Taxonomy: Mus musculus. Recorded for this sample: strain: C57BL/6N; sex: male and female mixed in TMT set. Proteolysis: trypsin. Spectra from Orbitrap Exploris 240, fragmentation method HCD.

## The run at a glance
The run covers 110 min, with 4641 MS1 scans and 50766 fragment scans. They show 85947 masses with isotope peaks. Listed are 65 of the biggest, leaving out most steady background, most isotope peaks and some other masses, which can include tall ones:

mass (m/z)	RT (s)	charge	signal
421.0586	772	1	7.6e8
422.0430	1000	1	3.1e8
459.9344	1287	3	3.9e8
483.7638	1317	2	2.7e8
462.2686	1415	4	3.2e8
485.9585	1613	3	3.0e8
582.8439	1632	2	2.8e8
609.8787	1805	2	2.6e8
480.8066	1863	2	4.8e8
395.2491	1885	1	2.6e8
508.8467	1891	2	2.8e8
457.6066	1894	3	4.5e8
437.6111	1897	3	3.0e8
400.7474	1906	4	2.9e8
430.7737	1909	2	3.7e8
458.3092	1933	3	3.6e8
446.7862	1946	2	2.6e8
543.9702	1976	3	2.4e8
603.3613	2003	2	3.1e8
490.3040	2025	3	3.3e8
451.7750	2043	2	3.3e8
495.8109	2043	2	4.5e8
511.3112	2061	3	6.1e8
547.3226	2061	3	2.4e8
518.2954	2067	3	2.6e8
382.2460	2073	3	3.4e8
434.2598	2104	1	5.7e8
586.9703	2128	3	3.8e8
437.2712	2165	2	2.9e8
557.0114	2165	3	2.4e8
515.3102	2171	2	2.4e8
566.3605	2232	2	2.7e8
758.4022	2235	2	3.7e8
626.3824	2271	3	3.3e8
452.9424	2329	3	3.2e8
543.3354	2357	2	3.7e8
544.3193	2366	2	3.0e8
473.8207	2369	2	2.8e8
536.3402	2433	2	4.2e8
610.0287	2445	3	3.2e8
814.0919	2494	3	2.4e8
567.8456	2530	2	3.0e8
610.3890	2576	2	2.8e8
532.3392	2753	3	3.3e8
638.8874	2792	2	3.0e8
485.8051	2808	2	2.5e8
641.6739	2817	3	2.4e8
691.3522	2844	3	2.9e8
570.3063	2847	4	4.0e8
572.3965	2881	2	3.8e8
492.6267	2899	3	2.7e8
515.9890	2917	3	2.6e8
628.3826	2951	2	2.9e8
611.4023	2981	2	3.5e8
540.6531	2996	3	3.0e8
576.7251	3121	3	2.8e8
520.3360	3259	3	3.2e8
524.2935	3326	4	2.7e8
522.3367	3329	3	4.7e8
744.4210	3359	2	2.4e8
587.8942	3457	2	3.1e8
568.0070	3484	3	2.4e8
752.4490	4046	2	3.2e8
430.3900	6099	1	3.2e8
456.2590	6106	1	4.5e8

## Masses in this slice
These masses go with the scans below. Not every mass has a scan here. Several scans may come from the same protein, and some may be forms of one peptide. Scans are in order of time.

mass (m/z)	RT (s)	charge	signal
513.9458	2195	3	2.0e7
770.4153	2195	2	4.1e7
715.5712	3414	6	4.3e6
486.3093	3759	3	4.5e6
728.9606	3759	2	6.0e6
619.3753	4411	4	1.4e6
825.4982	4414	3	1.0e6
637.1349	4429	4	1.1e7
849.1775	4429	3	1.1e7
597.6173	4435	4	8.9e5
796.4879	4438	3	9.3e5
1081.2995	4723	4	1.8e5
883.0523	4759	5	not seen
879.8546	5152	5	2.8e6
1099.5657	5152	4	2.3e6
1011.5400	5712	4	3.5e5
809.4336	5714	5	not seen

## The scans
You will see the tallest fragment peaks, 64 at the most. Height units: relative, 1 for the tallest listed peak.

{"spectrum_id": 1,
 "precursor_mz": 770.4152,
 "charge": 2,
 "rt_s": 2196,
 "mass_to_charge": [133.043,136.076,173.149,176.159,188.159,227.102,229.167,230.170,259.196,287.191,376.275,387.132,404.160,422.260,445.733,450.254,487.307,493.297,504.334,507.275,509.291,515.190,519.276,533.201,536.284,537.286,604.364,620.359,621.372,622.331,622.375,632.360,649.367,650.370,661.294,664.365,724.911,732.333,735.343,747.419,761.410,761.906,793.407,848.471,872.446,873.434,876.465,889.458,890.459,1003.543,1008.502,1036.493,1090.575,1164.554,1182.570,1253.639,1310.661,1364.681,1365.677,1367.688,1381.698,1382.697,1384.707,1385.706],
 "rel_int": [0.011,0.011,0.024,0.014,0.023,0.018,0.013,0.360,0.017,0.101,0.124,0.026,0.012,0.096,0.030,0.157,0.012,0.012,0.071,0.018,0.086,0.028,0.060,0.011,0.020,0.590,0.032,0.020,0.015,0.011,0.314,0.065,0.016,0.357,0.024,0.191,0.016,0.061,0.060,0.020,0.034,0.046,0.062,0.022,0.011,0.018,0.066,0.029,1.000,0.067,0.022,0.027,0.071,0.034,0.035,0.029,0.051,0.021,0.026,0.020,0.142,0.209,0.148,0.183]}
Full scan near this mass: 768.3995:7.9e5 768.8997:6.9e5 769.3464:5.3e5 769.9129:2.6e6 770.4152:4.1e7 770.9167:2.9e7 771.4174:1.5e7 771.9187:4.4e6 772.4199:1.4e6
Proposed sequence: [+229.1629]-GYSIPEC[+57.0215]QK[+229.1629] 0.99
Protein: Citrate synthase, mitochondrial (Cs, Q9CZU6)
Labelled peaks: 133.043 (immonium C(cam)), 136.076 (immonium Y), 227.102 (int. PE), 230.170 (whole tag), 259.196 (a1), 287.191 (b1), 376.275 (y1), 387.132 (int. PEC[+57.0215]), 422.260 (a2), 445.733 (y5(2+)), 450.254 (b2), 487.307 (y2-NH3), 504.334 (y2), 509.291 (a3), 515.190 (int. PEC[+57.0215]Q), 519.276 (b3-H2O), 537.286 (b3), 622.375 (a4), 632.360 (b4-H2O), 650.370 (b4), 664.365 (y3), 747.419 (b5), 761.410 (precursor-H2O(2+)), 761.906 (precursor-NH3(2+)), 793.407 (y4), 848.471 (a6), 872.446 (y5-H2O), 873.434 (y5-NH3), 876.465 (b6), 890.459 (y5), 1003.543 (y6), 1008.502 (a7), 1036.493 (b7), 1090.575 (y7), 1164.554 (b8), 1253.639 (y8)

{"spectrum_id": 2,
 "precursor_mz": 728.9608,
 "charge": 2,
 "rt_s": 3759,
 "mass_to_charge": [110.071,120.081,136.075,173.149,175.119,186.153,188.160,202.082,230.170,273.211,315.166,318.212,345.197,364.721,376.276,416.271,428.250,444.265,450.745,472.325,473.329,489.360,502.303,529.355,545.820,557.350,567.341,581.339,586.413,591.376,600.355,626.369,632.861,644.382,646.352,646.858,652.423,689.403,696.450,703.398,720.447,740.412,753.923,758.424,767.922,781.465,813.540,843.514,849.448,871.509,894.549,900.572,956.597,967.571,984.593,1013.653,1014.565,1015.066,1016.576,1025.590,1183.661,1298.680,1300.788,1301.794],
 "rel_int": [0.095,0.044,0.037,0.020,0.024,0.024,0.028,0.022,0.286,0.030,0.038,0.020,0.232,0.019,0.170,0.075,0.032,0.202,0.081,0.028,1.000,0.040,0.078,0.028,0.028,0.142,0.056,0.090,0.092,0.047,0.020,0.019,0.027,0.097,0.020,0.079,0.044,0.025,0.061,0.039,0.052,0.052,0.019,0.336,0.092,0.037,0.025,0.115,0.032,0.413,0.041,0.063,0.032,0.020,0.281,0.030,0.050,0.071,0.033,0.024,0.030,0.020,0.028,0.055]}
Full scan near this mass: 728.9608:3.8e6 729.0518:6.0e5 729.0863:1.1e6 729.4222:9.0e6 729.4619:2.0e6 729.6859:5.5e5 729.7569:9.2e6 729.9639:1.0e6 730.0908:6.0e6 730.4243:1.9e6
Proposed sequence: [+229.1629]-DVLSNLIPK[+229.1629] 0.99
Protein: Citrate synthase, mitochondrial (Cs, Q9CZU6)
Labelled peaks: 202.082 (int. SN), 230.170 (whole tag), 315.166 (int. LSN), 345.197 (b1), 376.276 (y1), 416.271 (a2), 428.250 (int. LSNL), 444.265 (b2), 473.329 (y2), 529.355 (a3), 557.350 (b3), 586.413 (y3), 626.369 (b4-H2O), 644.382 (b4), 720.447 (precursor-NH3(2+)), 740.412 (b5-H2O), 758.424 (b5), 813.540 (y5), 843.514 (a6), 871.509 (b6), 900.572 (y6), 956.597 (a7), 967.571 (b7-NH3), 984.593 (b7), 1013.653 (y7)
Probable co-eluting peptide: [+229.1629]-GMLK[+229.1629]DSAMLEYLK[+229.1629] (3+), giving 489.360 (y2), 652.423 (y3), 781.465 (y4), 894.549 (y5), 1025.590 (y6), 1183.661 (y8), 1298.680 (y9)

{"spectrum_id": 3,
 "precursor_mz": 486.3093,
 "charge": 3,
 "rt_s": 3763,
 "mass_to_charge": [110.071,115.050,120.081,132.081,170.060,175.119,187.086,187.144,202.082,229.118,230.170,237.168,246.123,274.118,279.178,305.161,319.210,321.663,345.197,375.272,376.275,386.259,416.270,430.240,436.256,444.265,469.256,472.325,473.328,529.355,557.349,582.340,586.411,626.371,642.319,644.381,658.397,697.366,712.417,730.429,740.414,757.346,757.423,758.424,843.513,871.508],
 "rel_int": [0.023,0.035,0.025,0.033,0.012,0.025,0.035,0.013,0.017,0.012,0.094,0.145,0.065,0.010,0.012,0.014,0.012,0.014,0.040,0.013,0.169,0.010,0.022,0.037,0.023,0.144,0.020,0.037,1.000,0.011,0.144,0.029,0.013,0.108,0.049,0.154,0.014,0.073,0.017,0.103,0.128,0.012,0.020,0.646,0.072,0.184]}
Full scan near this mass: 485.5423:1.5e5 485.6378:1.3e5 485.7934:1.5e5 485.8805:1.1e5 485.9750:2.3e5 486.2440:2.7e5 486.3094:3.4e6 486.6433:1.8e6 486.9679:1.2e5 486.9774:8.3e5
Same neutral mass as scan 2, at another charge and at about the same time. Shared peaks include that scan's b2, b3, b4, b5, b6, y1, y2 and y3.
Proposed sequence: [+229.1629]-DVLSNLIPK[+229.1629] 0.99
Protein: Citrate synthase, mitochondrial (Cs, Q9CZU6)
Labelled peaks: 202.082 (int. SN), 230.170 (whole tag), 237.168 (y2(2+)), 345.197 (b1), 376.275 (y1), 416.270 (a2), 444.265 (b2), 473.328 (y2), 529.355 (a3), 557.349 (b3), 586.411 (y3), 626.371 (b4-H2O), 644.381 (b4), 730.429 (a5), 740.414 (b5-H2O), 758.424 (b5), 843.513 (a6), 871.508 (b6)

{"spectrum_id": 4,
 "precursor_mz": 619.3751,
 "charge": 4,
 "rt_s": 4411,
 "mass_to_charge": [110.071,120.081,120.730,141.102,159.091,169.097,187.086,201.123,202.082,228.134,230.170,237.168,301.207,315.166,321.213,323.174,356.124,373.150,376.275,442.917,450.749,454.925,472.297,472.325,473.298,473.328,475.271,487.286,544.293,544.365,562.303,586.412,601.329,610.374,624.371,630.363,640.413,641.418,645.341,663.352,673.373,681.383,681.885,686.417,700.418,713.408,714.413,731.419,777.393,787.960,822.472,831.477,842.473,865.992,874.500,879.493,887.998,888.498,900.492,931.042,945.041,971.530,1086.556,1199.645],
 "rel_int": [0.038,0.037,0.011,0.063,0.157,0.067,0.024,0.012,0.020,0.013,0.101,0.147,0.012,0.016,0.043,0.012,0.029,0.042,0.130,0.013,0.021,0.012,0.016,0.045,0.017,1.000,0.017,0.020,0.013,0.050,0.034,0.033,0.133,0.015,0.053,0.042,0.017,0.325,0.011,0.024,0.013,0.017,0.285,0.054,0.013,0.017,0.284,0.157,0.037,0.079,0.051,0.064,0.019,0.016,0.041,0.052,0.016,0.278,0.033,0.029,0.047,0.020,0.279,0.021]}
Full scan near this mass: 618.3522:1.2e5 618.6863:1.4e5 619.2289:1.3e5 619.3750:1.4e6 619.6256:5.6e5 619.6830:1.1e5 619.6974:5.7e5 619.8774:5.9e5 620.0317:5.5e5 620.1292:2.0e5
Compared with scan 2, the neutral mass is about 1017.56 Da heavier. The peaks in common include scan 2's y1, y2 and y3.
Proposed sequence: [+229.1629]-SASSTNLK[+229.1629]DVLSNLIPK[+229.1629] 0.99
Protein: Citrate synthase, mitochondrial (Cs, Q9CZU6)
Labelled peaks: 201.123 (int. LS), 202.082 (int. SN), 228.134 (int. NL), 230.170 (whole tag), 237.168 (y2(2+)), 315.166 (int. LSN), 376.275 (y1), 473.328 (y2), 475.271 (b3), 544.293 (b4-H2O), 562.303 (b4), 586.412 (y3), 624.371 (b8(2+)), 645.341 (b5-H2O), 663.352 (b5), 673.373 (b9-NH3(2+)), 681.885 (b9(2+)), 700.418 (int. NLK[+229.1629]D), 731.419 (b10(2+)), 777.393 (b6), 787.960 (b11(2+)), 822.472 (b12-H2O(2+)), 831.477 (b12(2+)), 879.493 (b13-H2O(2+)), 888.498 (b13(2+)), 945.041 (b14(2+))

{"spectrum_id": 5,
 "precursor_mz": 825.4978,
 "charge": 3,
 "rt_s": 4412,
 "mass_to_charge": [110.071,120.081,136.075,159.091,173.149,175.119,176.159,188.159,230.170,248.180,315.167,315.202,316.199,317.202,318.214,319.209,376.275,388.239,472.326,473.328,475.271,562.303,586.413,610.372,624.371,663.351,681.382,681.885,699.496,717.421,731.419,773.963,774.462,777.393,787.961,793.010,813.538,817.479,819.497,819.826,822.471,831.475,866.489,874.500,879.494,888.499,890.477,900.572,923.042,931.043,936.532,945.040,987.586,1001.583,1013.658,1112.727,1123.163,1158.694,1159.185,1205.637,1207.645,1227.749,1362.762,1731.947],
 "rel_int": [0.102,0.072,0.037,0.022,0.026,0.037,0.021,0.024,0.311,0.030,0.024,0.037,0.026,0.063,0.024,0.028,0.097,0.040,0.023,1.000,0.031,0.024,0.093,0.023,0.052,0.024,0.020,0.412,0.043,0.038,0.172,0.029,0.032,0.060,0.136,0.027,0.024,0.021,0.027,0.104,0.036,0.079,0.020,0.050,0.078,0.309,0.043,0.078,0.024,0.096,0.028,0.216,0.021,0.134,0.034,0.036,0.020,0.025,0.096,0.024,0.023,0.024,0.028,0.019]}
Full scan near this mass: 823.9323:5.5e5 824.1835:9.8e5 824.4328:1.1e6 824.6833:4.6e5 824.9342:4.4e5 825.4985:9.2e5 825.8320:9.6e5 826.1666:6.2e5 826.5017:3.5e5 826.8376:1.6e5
Same neutral mass as scan 4, in a different charge state and at about the same time. Recurring here: scan 4's b10(2+), b11(2+), b12(2+), b13(2+), b14(2+), y1, y2 and y3.
Proposed sequence: [+229.1629]-SASSTNLK[+229.1629]DVLSNLIPK[+229.1629] 0.99
Protein: Citrate synthase, mitochondrial (Cs, Q9CZU6)
Labelled peaks: 230.170 (whole tag), 315.167 (int. LSN), 317.202 (b1), 376.275 (y1), 388.239 (b2), 473.328 (y2), 475.271 (b3), 562.303 (b4), 586.413 (y3), 624.371 (b8(2+)), 663.351 (b5), 681.885 (b9(2+)), 699.496 (y4), 731.419 (b10(2+)), 777.393 (b6), 787.961 (b11(2+)), 793.010 (y10(2+)), 813.538 (y5), 819.497 (precursor-H2O(3+)), 819.826 (precursor-NH3(3+)), 822.471 (b12-H2O(2+)), 831.475 (b12(2+)), 879.494 (b13-H2O(2+)), 888.499 (b13(2+)), 890.477 (b7), 900.572 (y6), 936.532 (b14-NH3(2+)), 945.040 (b14(2+)), 1001.583 (b15(2+)), 1013.658 (y7), 1112.727 (y8), 1227.749 (y9), 1362.762 (b9)

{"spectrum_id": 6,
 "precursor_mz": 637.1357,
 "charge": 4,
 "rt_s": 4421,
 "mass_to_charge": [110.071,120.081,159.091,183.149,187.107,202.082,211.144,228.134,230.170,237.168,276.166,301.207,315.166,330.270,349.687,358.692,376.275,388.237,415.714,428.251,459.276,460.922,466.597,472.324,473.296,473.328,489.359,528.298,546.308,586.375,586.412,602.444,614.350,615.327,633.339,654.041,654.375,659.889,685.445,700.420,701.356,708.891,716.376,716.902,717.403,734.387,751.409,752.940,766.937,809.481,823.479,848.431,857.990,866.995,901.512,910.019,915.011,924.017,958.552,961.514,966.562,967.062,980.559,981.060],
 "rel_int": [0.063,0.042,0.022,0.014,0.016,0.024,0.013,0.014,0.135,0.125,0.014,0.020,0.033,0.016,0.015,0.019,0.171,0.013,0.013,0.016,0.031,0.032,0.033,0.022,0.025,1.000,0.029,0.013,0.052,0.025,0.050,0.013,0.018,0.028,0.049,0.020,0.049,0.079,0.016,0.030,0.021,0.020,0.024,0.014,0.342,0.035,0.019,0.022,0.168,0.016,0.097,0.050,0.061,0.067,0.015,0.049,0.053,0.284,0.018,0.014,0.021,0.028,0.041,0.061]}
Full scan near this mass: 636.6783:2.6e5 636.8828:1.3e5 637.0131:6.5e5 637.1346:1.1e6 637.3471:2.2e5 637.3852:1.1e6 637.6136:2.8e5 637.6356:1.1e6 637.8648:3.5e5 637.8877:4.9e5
Compared with scan 5, the neutral mass is about 71.04 Da heavier. The peaks in common include scan 5's y1, y2 and y3. Moved by the same mass: scan 5's b1 to 388.237 (b2 here), b2 to 459.276 (b3 here), b3 to 546.308 (b4 here), b4 to 633.339 (b5 here), b5 to 734.387 (b6 here).
Proposed sequence: [+229.1629]-ASASSTNLK[+229.1629]DVLSNLIPK[+229.1629] 0.99
Protein: Citrate synthase, mitochondrial (Cs, Q9CZU6)
Labelled peaks: 183.149 (int. IP-CO), 202.082 (int. SN), 211.144 (int. IP), 228.134 (int. NL), 230.170 (whole tag), 237.168 (y2(2+)), 301.207 (b1), 315.166 (int. LSN), 376.275 (y1), 388.237 (b2), 428.251 (int. LSNL), 459.276 (b3), 473.328 (y2), 528.298 (b4-H2O), 546.308 (b4), 586.375 (int. LK[+229.1629]D), 586.412 (y3), 615.327 (b5-H2O), 633.339 (b5), 659.889 (b9(2+)), 685.445 (int. LK[+229.1629]DV), 700.420 (int. NLK[+229.1629]D), 708.891 (b10-NH3(2+)), 716.376 (b6-H2O), 717.403 (b10(2+)), 734.387 (b6), 766.937 (b11(2+)), 823.479 (b12(2+)), 848.431 (b7), 857.990 (b13-H2O(2+)), 866.995 (b13(2+)), 915.011 (b14-H2O(2+)), 924.017 (b14(2+)), 961.514 (b8), 980.559 (b15(2+)), 981.060 (b15(2+) iso1)

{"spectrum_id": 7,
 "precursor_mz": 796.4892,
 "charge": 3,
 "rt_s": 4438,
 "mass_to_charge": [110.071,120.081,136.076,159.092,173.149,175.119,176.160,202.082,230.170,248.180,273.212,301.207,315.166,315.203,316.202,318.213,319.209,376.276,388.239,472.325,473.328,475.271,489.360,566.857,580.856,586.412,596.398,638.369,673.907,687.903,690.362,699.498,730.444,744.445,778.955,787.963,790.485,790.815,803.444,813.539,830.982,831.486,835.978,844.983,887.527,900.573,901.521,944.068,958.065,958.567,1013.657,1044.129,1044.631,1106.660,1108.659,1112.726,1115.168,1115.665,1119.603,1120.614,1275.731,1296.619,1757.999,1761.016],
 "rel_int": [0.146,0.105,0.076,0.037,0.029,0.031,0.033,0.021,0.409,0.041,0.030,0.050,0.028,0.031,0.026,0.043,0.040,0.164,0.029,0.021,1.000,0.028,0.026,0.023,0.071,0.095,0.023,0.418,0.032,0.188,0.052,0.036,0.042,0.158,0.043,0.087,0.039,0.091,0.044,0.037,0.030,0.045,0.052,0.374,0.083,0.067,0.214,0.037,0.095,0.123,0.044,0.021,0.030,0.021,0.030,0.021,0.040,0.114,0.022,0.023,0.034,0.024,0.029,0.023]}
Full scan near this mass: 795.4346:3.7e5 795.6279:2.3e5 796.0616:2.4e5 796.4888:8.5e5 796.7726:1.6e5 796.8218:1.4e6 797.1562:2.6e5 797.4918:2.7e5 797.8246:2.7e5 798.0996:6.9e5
Relative to scan 4, the neutral mass is about 87.03 Da lighter. The peaks in common include scan 4's y1, y2 and y3. Moved by the same mass, divided by the ion's charge: scan 4's b3 to 388.239 (b2 here), b4 to 475.271 (b3 here), b6 to 690.362 (b5 here), b8(2+) to 580.856 (b7(2+) here), b9(2+) to 638.369 (b8(2+) here).
Proposed sequence: [+229.1629]-ASSTNLK[+229.1629]DVLSNLIPK[+229.1629] 0.99
Protein: Citrate synthase, mitochondrial (Cs, Q9CZU6)
Labelled peaks: 202.082 (int. SN), 230.170 (whole tag), 273.212 (a1), 301.207 (b1), 315.166 (int. LSN), 376.276 (y1), 388.239 (b2), 473.328 (y2), 475.271 (b3), 580.856 (b7(2+)), 586.412 (y3), 638.369 (b8(2+)), 687.903 (b9(2+)), 690.362 (b5), 699.498 (y4), 744.445 (b10(2+)), 778.955 (b11-H2O(2+)), 787.963 (b11(2+)), 790.485 (precursor-H2O(3+)), 790.815 (precursor-NH3(3+)), 803.444 (b6), 813.539 (y5), 835.978 (b12-H2O(2+)), 844.983 (b12(2+)), 900.573 (y6), 901.521 (b13(2+)), 958.065 (b14(2+)), 958.567 (b14(2+) iso1), 1013.657 (y7), 1044.129 (y15(2+)), 1044.631 (y15(2+) iso1), 1112.726 (y8), 1275.731 (b8)

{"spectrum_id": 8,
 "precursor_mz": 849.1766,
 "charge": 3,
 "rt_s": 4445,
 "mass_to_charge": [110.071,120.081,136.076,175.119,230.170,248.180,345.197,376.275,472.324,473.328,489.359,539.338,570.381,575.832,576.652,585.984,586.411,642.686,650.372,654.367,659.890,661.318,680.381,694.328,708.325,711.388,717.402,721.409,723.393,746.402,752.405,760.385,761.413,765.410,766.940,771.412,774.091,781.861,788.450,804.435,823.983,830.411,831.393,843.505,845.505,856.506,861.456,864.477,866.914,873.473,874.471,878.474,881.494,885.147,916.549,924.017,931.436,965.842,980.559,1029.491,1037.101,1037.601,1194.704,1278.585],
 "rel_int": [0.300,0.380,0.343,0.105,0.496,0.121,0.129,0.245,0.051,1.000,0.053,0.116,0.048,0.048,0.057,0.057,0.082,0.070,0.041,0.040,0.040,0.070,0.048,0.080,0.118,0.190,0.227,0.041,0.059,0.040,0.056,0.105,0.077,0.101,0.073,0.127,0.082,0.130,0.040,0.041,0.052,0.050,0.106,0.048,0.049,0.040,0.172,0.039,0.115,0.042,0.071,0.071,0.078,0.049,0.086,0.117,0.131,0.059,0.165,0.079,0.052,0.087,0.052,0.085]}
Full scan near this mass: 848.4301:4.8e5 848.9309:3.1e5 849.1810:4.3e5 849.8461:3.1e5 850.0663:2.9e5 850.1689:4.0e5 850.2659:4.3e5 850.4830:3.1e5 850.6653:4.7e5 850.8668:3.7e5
Same neutral mass as scan 6, in a different charge state and at about the same time. Recurring here: that scan's b9(2+), b10(2+), b11(2+), b14(2+), b15(2+), y1, y2 and y3.
Proposed sequence: [+229.1629]-ASASSTNLK[+229.1629]DVLSNLIPK[+229.1629] 0.85; or something unlisted 0.15
Protein: Citrate synthase, mitochondrial (Cs, Q9CZU6)
Labelled peaks: 230.170 (whole tag), 376.275 (y1), 473.328 (y2), 586.411 (y3), 659.890 (b9(2+)), 717.402 (b10(2+)), 766.940 (b11(2+)), 843.505 (precursor-NH3(3+)), 924.017 (b14(2+)), 980.559 (b15(2+)), 1037.101 (b16(2+)), 1037.601 (b16(2+) iso1)

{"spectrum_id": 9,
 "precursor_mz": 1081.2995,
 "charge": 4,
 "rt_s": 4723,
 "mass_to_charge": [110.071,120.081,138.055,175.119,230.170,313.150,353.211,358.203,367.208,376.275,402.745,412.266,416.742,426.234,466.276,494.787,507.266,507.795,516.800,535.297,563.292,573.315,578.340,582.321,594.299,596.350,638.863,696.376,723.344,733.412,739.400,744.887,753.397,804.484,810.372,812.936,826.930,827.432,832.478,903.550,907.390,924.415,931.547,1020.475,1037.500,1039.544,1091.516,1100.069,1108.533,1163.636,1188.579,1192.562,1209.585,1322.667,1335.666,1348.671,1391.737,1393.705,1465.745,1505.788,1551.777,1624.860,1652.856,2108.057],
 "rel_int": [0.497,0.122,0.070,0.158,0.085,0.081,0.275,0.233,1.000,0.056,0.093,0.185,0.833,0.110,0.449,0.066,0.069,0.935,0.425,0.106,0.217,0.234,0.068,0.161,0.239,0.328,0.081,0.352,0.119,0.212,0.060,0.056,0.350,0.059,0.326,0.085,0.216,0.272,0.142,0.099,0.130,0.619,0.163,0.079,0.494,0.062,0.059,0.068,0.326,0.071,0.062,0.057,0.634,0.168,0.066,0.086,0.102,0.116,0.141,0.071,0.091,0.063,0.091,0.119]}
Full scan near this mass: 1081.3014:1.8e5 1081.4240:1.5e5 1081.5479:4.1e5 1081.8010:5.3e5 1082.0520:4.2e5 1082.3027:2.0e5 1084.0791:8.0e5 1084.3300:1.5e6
Proposed sequence: RAALPSHVVTMLDNFPTNLHPMSQLSAAITALNSESNFAR 0.99
Protein: Citrate synthase, mitochondrial (Cs, Q9CZU6)
Labelled peaks: 110.071 (immonium H), 120.081 (immonium F), 175.119 (y1), 313.150 (int. PTN), 358.203 (b7-H2O(2+)), 367.208 (b7(2+)), 412.266 (b4), 416.742 (b8(2+)), 426.234 (int. PTNL), 466.276 (b9(2+)), 507.266 (y4), 507.795 (b10-H2O(2+)), 516.800 (b10(2+)), 563.292 (int. PTNLH), 573.315 (b11-H2O(2+)), 578.340 (b6-H2O), 582.321 (b11(2+)), 594.299 (y5), 596.350 (b6), 638.863 (b12(2+)), 696.376 (b13(2+)), 723.344 (y6), 733.412 (b7), 744.887 (b14-NH3(2+)), 753.397 (b14(2+)), 804.484 (a8), 810.372 (y7), 826.930 (b15(2+)), 827.432 (b15(2+) iso1), 832.478 (b8), 903.550 (a9), 907.390 (y8-NH3), 924.415 (y8), 931.547 (b9), 1020.475 (y9-NH3), 1037.500 (y9), 1039.544 (b19(2+)), 1091.516 (y10-NH3), 1108.533 (y10), 1163.636 (b11), 1192.562 (y11-NH3), 1209.585 (y11), 1322.667 (y12), 1335.666 (y25(2+)), 1391.737 (b13), 1393.705 (y13), 1505.788 (b14), 1551.777 (y15), 1624.860 (a15), 1652.856 (b15), 2108.057 (y20)

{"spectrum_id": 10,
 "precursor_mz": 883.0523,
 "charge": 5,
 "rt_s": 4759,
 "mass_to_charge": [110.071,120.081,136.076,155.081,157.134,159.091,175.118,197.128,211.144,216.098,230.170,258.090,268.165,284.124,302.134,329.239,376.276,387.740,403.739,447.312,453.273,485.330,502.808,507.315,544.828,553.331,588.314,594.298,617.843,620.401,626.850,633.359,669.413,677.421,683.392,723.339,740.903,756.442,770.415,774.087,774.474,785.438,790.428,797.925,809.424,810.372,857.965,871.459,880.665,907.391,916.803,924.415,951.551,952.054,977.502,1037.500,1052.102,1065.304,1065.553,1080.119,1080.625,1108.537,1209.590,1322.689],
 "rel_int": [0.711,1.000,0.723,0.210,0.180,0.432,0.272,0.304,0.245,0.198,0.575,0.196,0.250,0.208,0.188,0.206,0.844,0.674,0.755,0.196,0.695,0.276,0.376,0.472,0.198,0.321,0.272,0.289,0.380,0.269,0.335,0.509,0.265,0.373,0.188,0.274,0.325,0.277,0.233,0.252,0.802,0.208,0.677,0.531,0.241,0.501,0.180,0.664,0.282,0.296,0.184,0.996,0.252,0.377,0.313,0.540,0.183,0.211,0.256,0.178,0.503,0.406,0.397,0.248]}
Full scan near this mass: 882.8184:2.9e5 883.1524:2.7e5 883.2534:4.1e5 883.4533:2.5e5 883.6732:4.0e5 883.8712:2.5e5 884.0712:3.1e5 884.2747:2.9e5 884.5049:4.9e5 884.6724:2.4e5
Compared with scan 9, this peptide measures about 89.06 Da heavier. Recurring here: that scan's y1, y5, y6, y7, y8, y9, y10 and y11. Shifted by that mass, divided by the ion's charge: scan 9's b11(2+) to 626.850 (b10(2+) here), b12(2+) to 683.392 (b11(2+) here), b13(2+) to 740.903 (b12(2+) here), b14(2+) to 797.925 (b13(2+) here), b15(2+) to 871.459 (b14(2+) here).
Proposed sequence: [+229.1629]-AALPSHVVTM[+15.9949]LDNFPTNLHPMSQLSAAITALNSESNFAR 0.99
Protein: Citrate synthase, mitochondrial (Cs, Q9CZU6)
Labelled peaks: 110.071 (immonium H), 120.081 (immonium F), 175.118 (y1), 211.144 (int. LP), 216.098 (int. TN), 230.170 (whole tag), 403.739 (b6(2+)), 453.273 (b7(2+)), 485.330 (b3), 502.808 (b8(2+)), 553.331 (b9(2+)), 594.298 (y5), 617.843 (b10-H2O(2+)), 626.850 (b10(2+)), 669.413 (b5), 683.392 (b11(2+)), 723.339 (y6), 740.903 (b12(2+)), 797.925 (b13(2+)), 810.372 (y7), 871.459 (b14(2+)), 907.391 (y8-NH3), 924.415 (y8), 1037.500 (y9), 1108.537 (y10), 1209.590 (y11)

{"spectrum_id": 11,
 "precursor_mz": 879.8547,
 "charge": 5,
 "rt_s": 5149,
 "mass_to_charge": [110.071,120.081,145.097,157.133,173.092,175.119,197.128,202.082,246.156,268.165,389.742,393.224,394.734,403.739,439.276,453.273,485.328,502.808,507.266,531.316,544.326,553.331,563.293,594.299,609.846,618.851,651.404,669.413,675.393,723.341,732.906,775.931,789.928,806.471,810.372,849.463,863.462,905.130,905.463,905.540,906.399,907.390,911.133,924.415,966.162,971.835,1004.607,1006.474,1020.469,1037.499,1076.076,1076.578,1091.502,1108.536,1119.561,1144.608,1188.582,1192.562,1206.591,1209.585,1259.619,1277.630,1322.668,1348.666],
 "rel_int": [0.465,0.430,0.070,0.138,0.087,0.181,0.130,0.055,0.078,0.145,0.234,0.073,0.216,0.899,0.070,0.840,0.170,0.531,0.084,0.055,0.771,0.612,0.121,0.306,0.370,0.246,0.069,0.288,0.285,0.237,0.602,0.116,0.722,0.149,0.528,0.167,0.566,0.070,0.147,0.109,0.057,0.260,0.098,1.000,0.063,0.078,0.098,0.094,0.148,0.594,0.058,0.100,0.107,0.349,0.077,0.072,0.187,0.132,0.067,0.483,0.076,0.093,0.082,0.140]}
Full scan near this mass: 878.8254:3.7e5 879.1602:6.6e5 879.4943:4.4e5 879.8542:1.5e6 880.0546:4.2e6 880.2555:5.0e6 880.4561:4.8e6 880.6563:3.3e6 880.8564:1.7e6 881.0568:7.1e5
Relative to scan 10, this peptide measures about 15.99 Da lighter. Recurring here: scan 10's y1, y5, y6, y7, y8, y9, y10 and y11. Moved by the same mass, divided by the ion's charge: that scan's b10(2+) to 618.851, b11(2+) to 675.393, b12(2+) to 732.906, b13(2+) to 789.928, b14(2+) to 863.462.
Proposed sequence: [+229.1629]-AALPSHVVTMLDNFPTNLHPMSQLSAAITALNSESNFAR 0.99
Protein: Citrate synthase, mitochondrial (Cs, Q9CZU6)
Labelled peaks: 110.071 (immonium H), 120.081 (immonium F), 145.097 (int. TA-CO), 173.092 (int. TA), 175.119 (y1), 202.082 (int. NS), 246.156 (y2), 393.224 (y3), 394.734 (b6-H2O(2+)), 403.739 (b6(2+)), 453.273 (b7(2+)), 485.328 (b3), 502.808 (b8(2+)), 507.266 (y4), 544.326 (b9-H2O(2+)), 553.331 (b9(2+)), 563.293 (int. PTNLH), 594.299 (y5), 609.846 (b10-H2O(2+)), 618.851 (b10(2+)), 651.404 (b5-H2O), 669.413 (b5), 675.393 (b11(2+)), 723.341 (y6), 732.906 (b12(2+)), 789.928 (b13(2+)), 806.471 (b6), 810.372 (y7), 863.462 (b14(2+)), 905.540 (b7), 906.399 (y8-H2O), 907.390 (y8-NH3), 911.133 (b23(3+)), 924.415 (y8), 1004.607 (b8), 1020.469 (y9-NH3), 1037.499 (y9), 1076.076 (b18(2+)), 1076.578 (b18(2+) iso1), 1091.502 (y10-NH3), 1108.536 (y10), 1144.608 (b19(2+)), 1192.562 (y11-NH3), 1209.585 (y11), 1322.668 (y12)

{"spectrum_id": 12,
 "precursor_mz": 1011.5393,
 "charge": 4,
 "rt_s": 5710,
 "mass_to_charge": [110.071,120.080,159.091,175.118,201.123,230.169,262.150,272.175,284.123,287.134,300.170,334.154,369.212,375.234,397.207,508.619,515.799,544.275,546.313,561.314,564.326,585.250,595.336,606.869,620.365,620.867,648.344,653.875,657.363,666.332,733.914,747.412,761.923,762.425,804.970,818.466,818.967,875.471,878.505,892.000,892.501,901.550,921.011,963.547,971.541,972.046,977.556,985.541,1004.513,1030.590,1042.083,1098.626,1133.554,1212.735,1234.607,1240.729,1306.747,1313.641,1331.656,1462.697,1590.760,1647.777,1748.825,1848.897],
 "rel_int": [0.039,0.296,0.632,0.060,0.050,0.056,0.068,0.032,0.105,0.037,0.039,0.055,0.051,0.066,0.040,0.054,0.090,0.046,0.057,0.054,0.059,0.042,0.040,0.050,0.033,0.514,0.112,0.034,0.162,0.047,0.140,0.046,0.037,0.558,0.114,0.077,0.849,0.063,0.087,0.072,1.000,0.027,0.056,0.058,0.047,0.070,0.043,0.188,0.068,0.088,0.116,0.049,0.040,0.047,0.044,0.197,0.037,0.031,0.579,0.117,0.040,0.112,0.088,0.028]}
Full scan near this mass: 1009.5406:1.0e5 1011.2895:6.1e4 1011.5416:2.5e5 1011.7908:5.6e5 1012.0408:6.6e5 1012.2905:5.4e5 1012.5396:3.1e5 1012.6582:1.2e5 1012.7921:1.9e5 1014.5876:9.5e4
Proposed sequence: [+229.1629]-AK[+229.1629]GGEEPLPEGLFWLLVTGQMPTEEQVSWLSR 0.99
Protein: Citrate synthase, mitochondrial (Cs, Q9CZU6)
Labelled peaks: 120.080 (immonium F), 159.091 (immonium W), 175.118 (y1), 201.123 (int. VT), 230.169 (whole tag), 262.150 (y2), 272.175 (int. WL-CO), 284.123 (int. PEG), 287.134 (int. TGQ), 300.170 (int. WL), 334.154 (int. FW), 375.234 (y3), 397.207 (int. LPEG), 515.799 (b6(2+)), 544.275 (int. PEGLF), 561.314 (y4), 564.326 (b7(2+)), 585.250 (int. PTEEQ), 620.867 (b8(2+)), 648.344 (y5), 666.332 (y11(2+)), 733.914 (b10(2+)), 747.412 (y6), 762.425 (b11(2+)), 818.967 (b12(2+)), 875.471 (y7), 892.501 (b13(2+)), 901.550 (b5), 985.541 (b14(2+)), 1004.513 (y8), 1030.590 (b6), 1042.083 (b15(2+)), 1098.626 (b16(2+)), 1133.554 (y9), 1212.735 (a8), 1234.607 (y10), 1240.729 (b8), 1313.641 (y11-H2O), 1331.656 (y11), 1462.697 (y12), 1590.760 (y13), 1647.777 (y14), 1748.825 (y15)

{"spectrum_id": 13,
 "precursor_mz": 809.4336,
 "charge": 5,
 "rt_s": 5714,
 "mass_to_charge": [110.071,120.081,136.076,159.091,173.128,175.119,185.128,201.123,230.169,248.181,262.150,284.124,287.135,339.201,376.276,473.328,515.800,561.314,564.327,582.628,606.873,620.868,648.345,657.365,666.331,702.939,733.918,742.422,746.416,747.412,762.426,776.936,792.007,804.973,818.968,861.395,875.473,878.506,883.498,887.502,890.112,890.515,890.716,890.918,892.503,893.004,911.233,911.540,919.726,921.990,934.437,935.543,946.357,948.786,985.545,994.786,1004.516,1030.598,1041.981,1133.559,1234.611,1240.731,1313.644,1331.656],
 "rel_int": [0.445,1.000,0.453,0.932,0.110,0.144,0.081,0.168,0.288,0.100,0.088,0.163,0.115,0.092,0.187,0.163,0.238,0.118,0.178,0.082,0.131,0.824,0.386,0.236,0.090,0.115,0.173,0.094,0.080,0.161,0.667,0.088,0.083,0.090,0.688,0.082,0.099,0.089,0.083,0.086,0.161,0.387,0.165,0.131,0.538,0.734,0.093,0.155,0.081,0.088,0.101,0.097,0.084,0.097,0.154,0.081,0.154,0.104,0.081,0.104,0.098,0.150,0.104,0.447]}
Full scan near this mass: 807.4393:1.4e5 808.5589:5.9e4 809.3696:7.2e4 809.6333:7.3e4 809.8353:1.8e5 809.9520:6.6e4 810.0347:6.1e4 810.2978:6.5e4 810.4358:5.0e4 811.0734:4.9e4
Same neutral mass as scan 12, at another charge and at about the same time. The peaks in common include scan 12's y5, y6, y7, y8, y9, y10, y11 and y11(2+).
Proposed sequence: [+229.1629]-AK[+229.1629]GGEEPLPEGLFWLLVTGQMPTEEQVSWLSR 0.99
Protein: Citrate synthase, mitochondrial (Cs, Q9CZU6)
Labelled peaks: 120.081 (immonium F), 159.091 (immonium W), 173.128 (int. VT-CO), 175.119 (y1), 201.123 (int. VT), 230.169 (whole tag), 262.150 (y2), 284.124 (int. PEG), 287.135 (int. TGQ), 515.800 (b6(2+)), 561.314 (y4), 564.327 (b7(2+)), 620.868 (b8(2+)), 648.345 (y5), 666.331 (y11(2+)), 733.918 (b10(2+)), 747.412 (y6), 762.426 (b11(2+)), 818.968 (b12(2+)), 875.473 (y7), 883.498 (b13-H2O(2+)), 892.503 (b13(2+)), 893.004 (b13(2+) iso1), 985.545 (b14(2+)), 1004.516 (y8), 1030.598 (b6), 1133.559 (y9), 1234.611 (y10), 1240.731 (b8), 1313.644 (y11-H2O), 1331.656 (y11)

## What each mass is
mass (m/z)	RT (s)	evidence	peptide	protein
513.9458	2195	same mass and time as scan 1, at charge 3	[+229.1629]-GYSIPEC[+57.0215]QK[+229.1629]	Cs
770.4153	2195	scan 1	[+229.1629]-GYSIPEC[+57.0215]QK[+229.1629]	Cs
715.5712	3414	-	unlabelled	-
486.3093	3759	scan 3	[+229.1629]-DVLSNLIPK[+229.1629]	Cs
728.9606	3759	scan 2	[+229.1629]-DVLSNLIPK[+229.1629]	Cs
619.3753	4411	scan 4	[+229.1629]-SASSTNLK[+229.1629]DVLSNLIPK[+229.1629]	Cs
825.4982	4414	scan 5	[+229.1629]-SASSTNLK[+229.1629]DVLSNLIPK[+229.1629]	Cs
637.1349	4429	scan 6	[+229.1629]-ASASSTNLK[+229.1629]DVLSNLIPK[+229.1629]	Cs
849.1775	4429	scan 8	[+229.1629]-ASASSTNLK[+229.1629]DVLSNLIPK[+229.1629]	Cs
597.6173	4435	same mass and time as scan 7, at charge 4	[+229.1629]-ASSTNLK[+229.1629]DVLSNLIPK[+229.1629]	Cs
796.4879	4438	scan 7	[+229.1629]-ASSTNLK[+229.1629]DVLSNLIPK[+229.1629]	Cs
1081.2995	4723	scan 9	RAALPSHVVTMLDNFPTNLHPMSQLSAAITALNSESNFAR	Cs
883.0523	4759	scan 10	[+229.1629]-AALPSHVVTM[+15.9949]LDNFPTNLHPMSQLSAAITALNSESNFAR	Cs
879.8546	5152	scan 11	[+229.1629]-AALPSHVVTMLDNFPTNLHPMSQLSAAITALNSESNFAR	Cs
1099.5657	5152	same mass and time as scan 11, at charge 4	[+229.1629]-AALPSHVVTMLDNFPTNLHPMSQLSAAITALNSESNFAR	Cs
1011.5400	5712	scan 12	[+229.1629]-AK[+229.1629]GGEEPLPEGLFWLLVTGQMPTEEQVSWLSR	Cs
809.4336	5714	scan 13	[+229.1629]-AK[+229.1629]GGEEPLPEGLFWLLVTGQMPTEEQVSWLSR	Cs

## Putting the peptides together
- Scans 1, 2, 3, 4, 5, 6, 7, 8, 9, 10, 11, 12 and 13: 8 peptides of Citrate synthase, mitochondrial (Cs, Q9CZU6). These scans cover residues 26-43, 95-103, 108-139 and 144-183 of its 464 residues.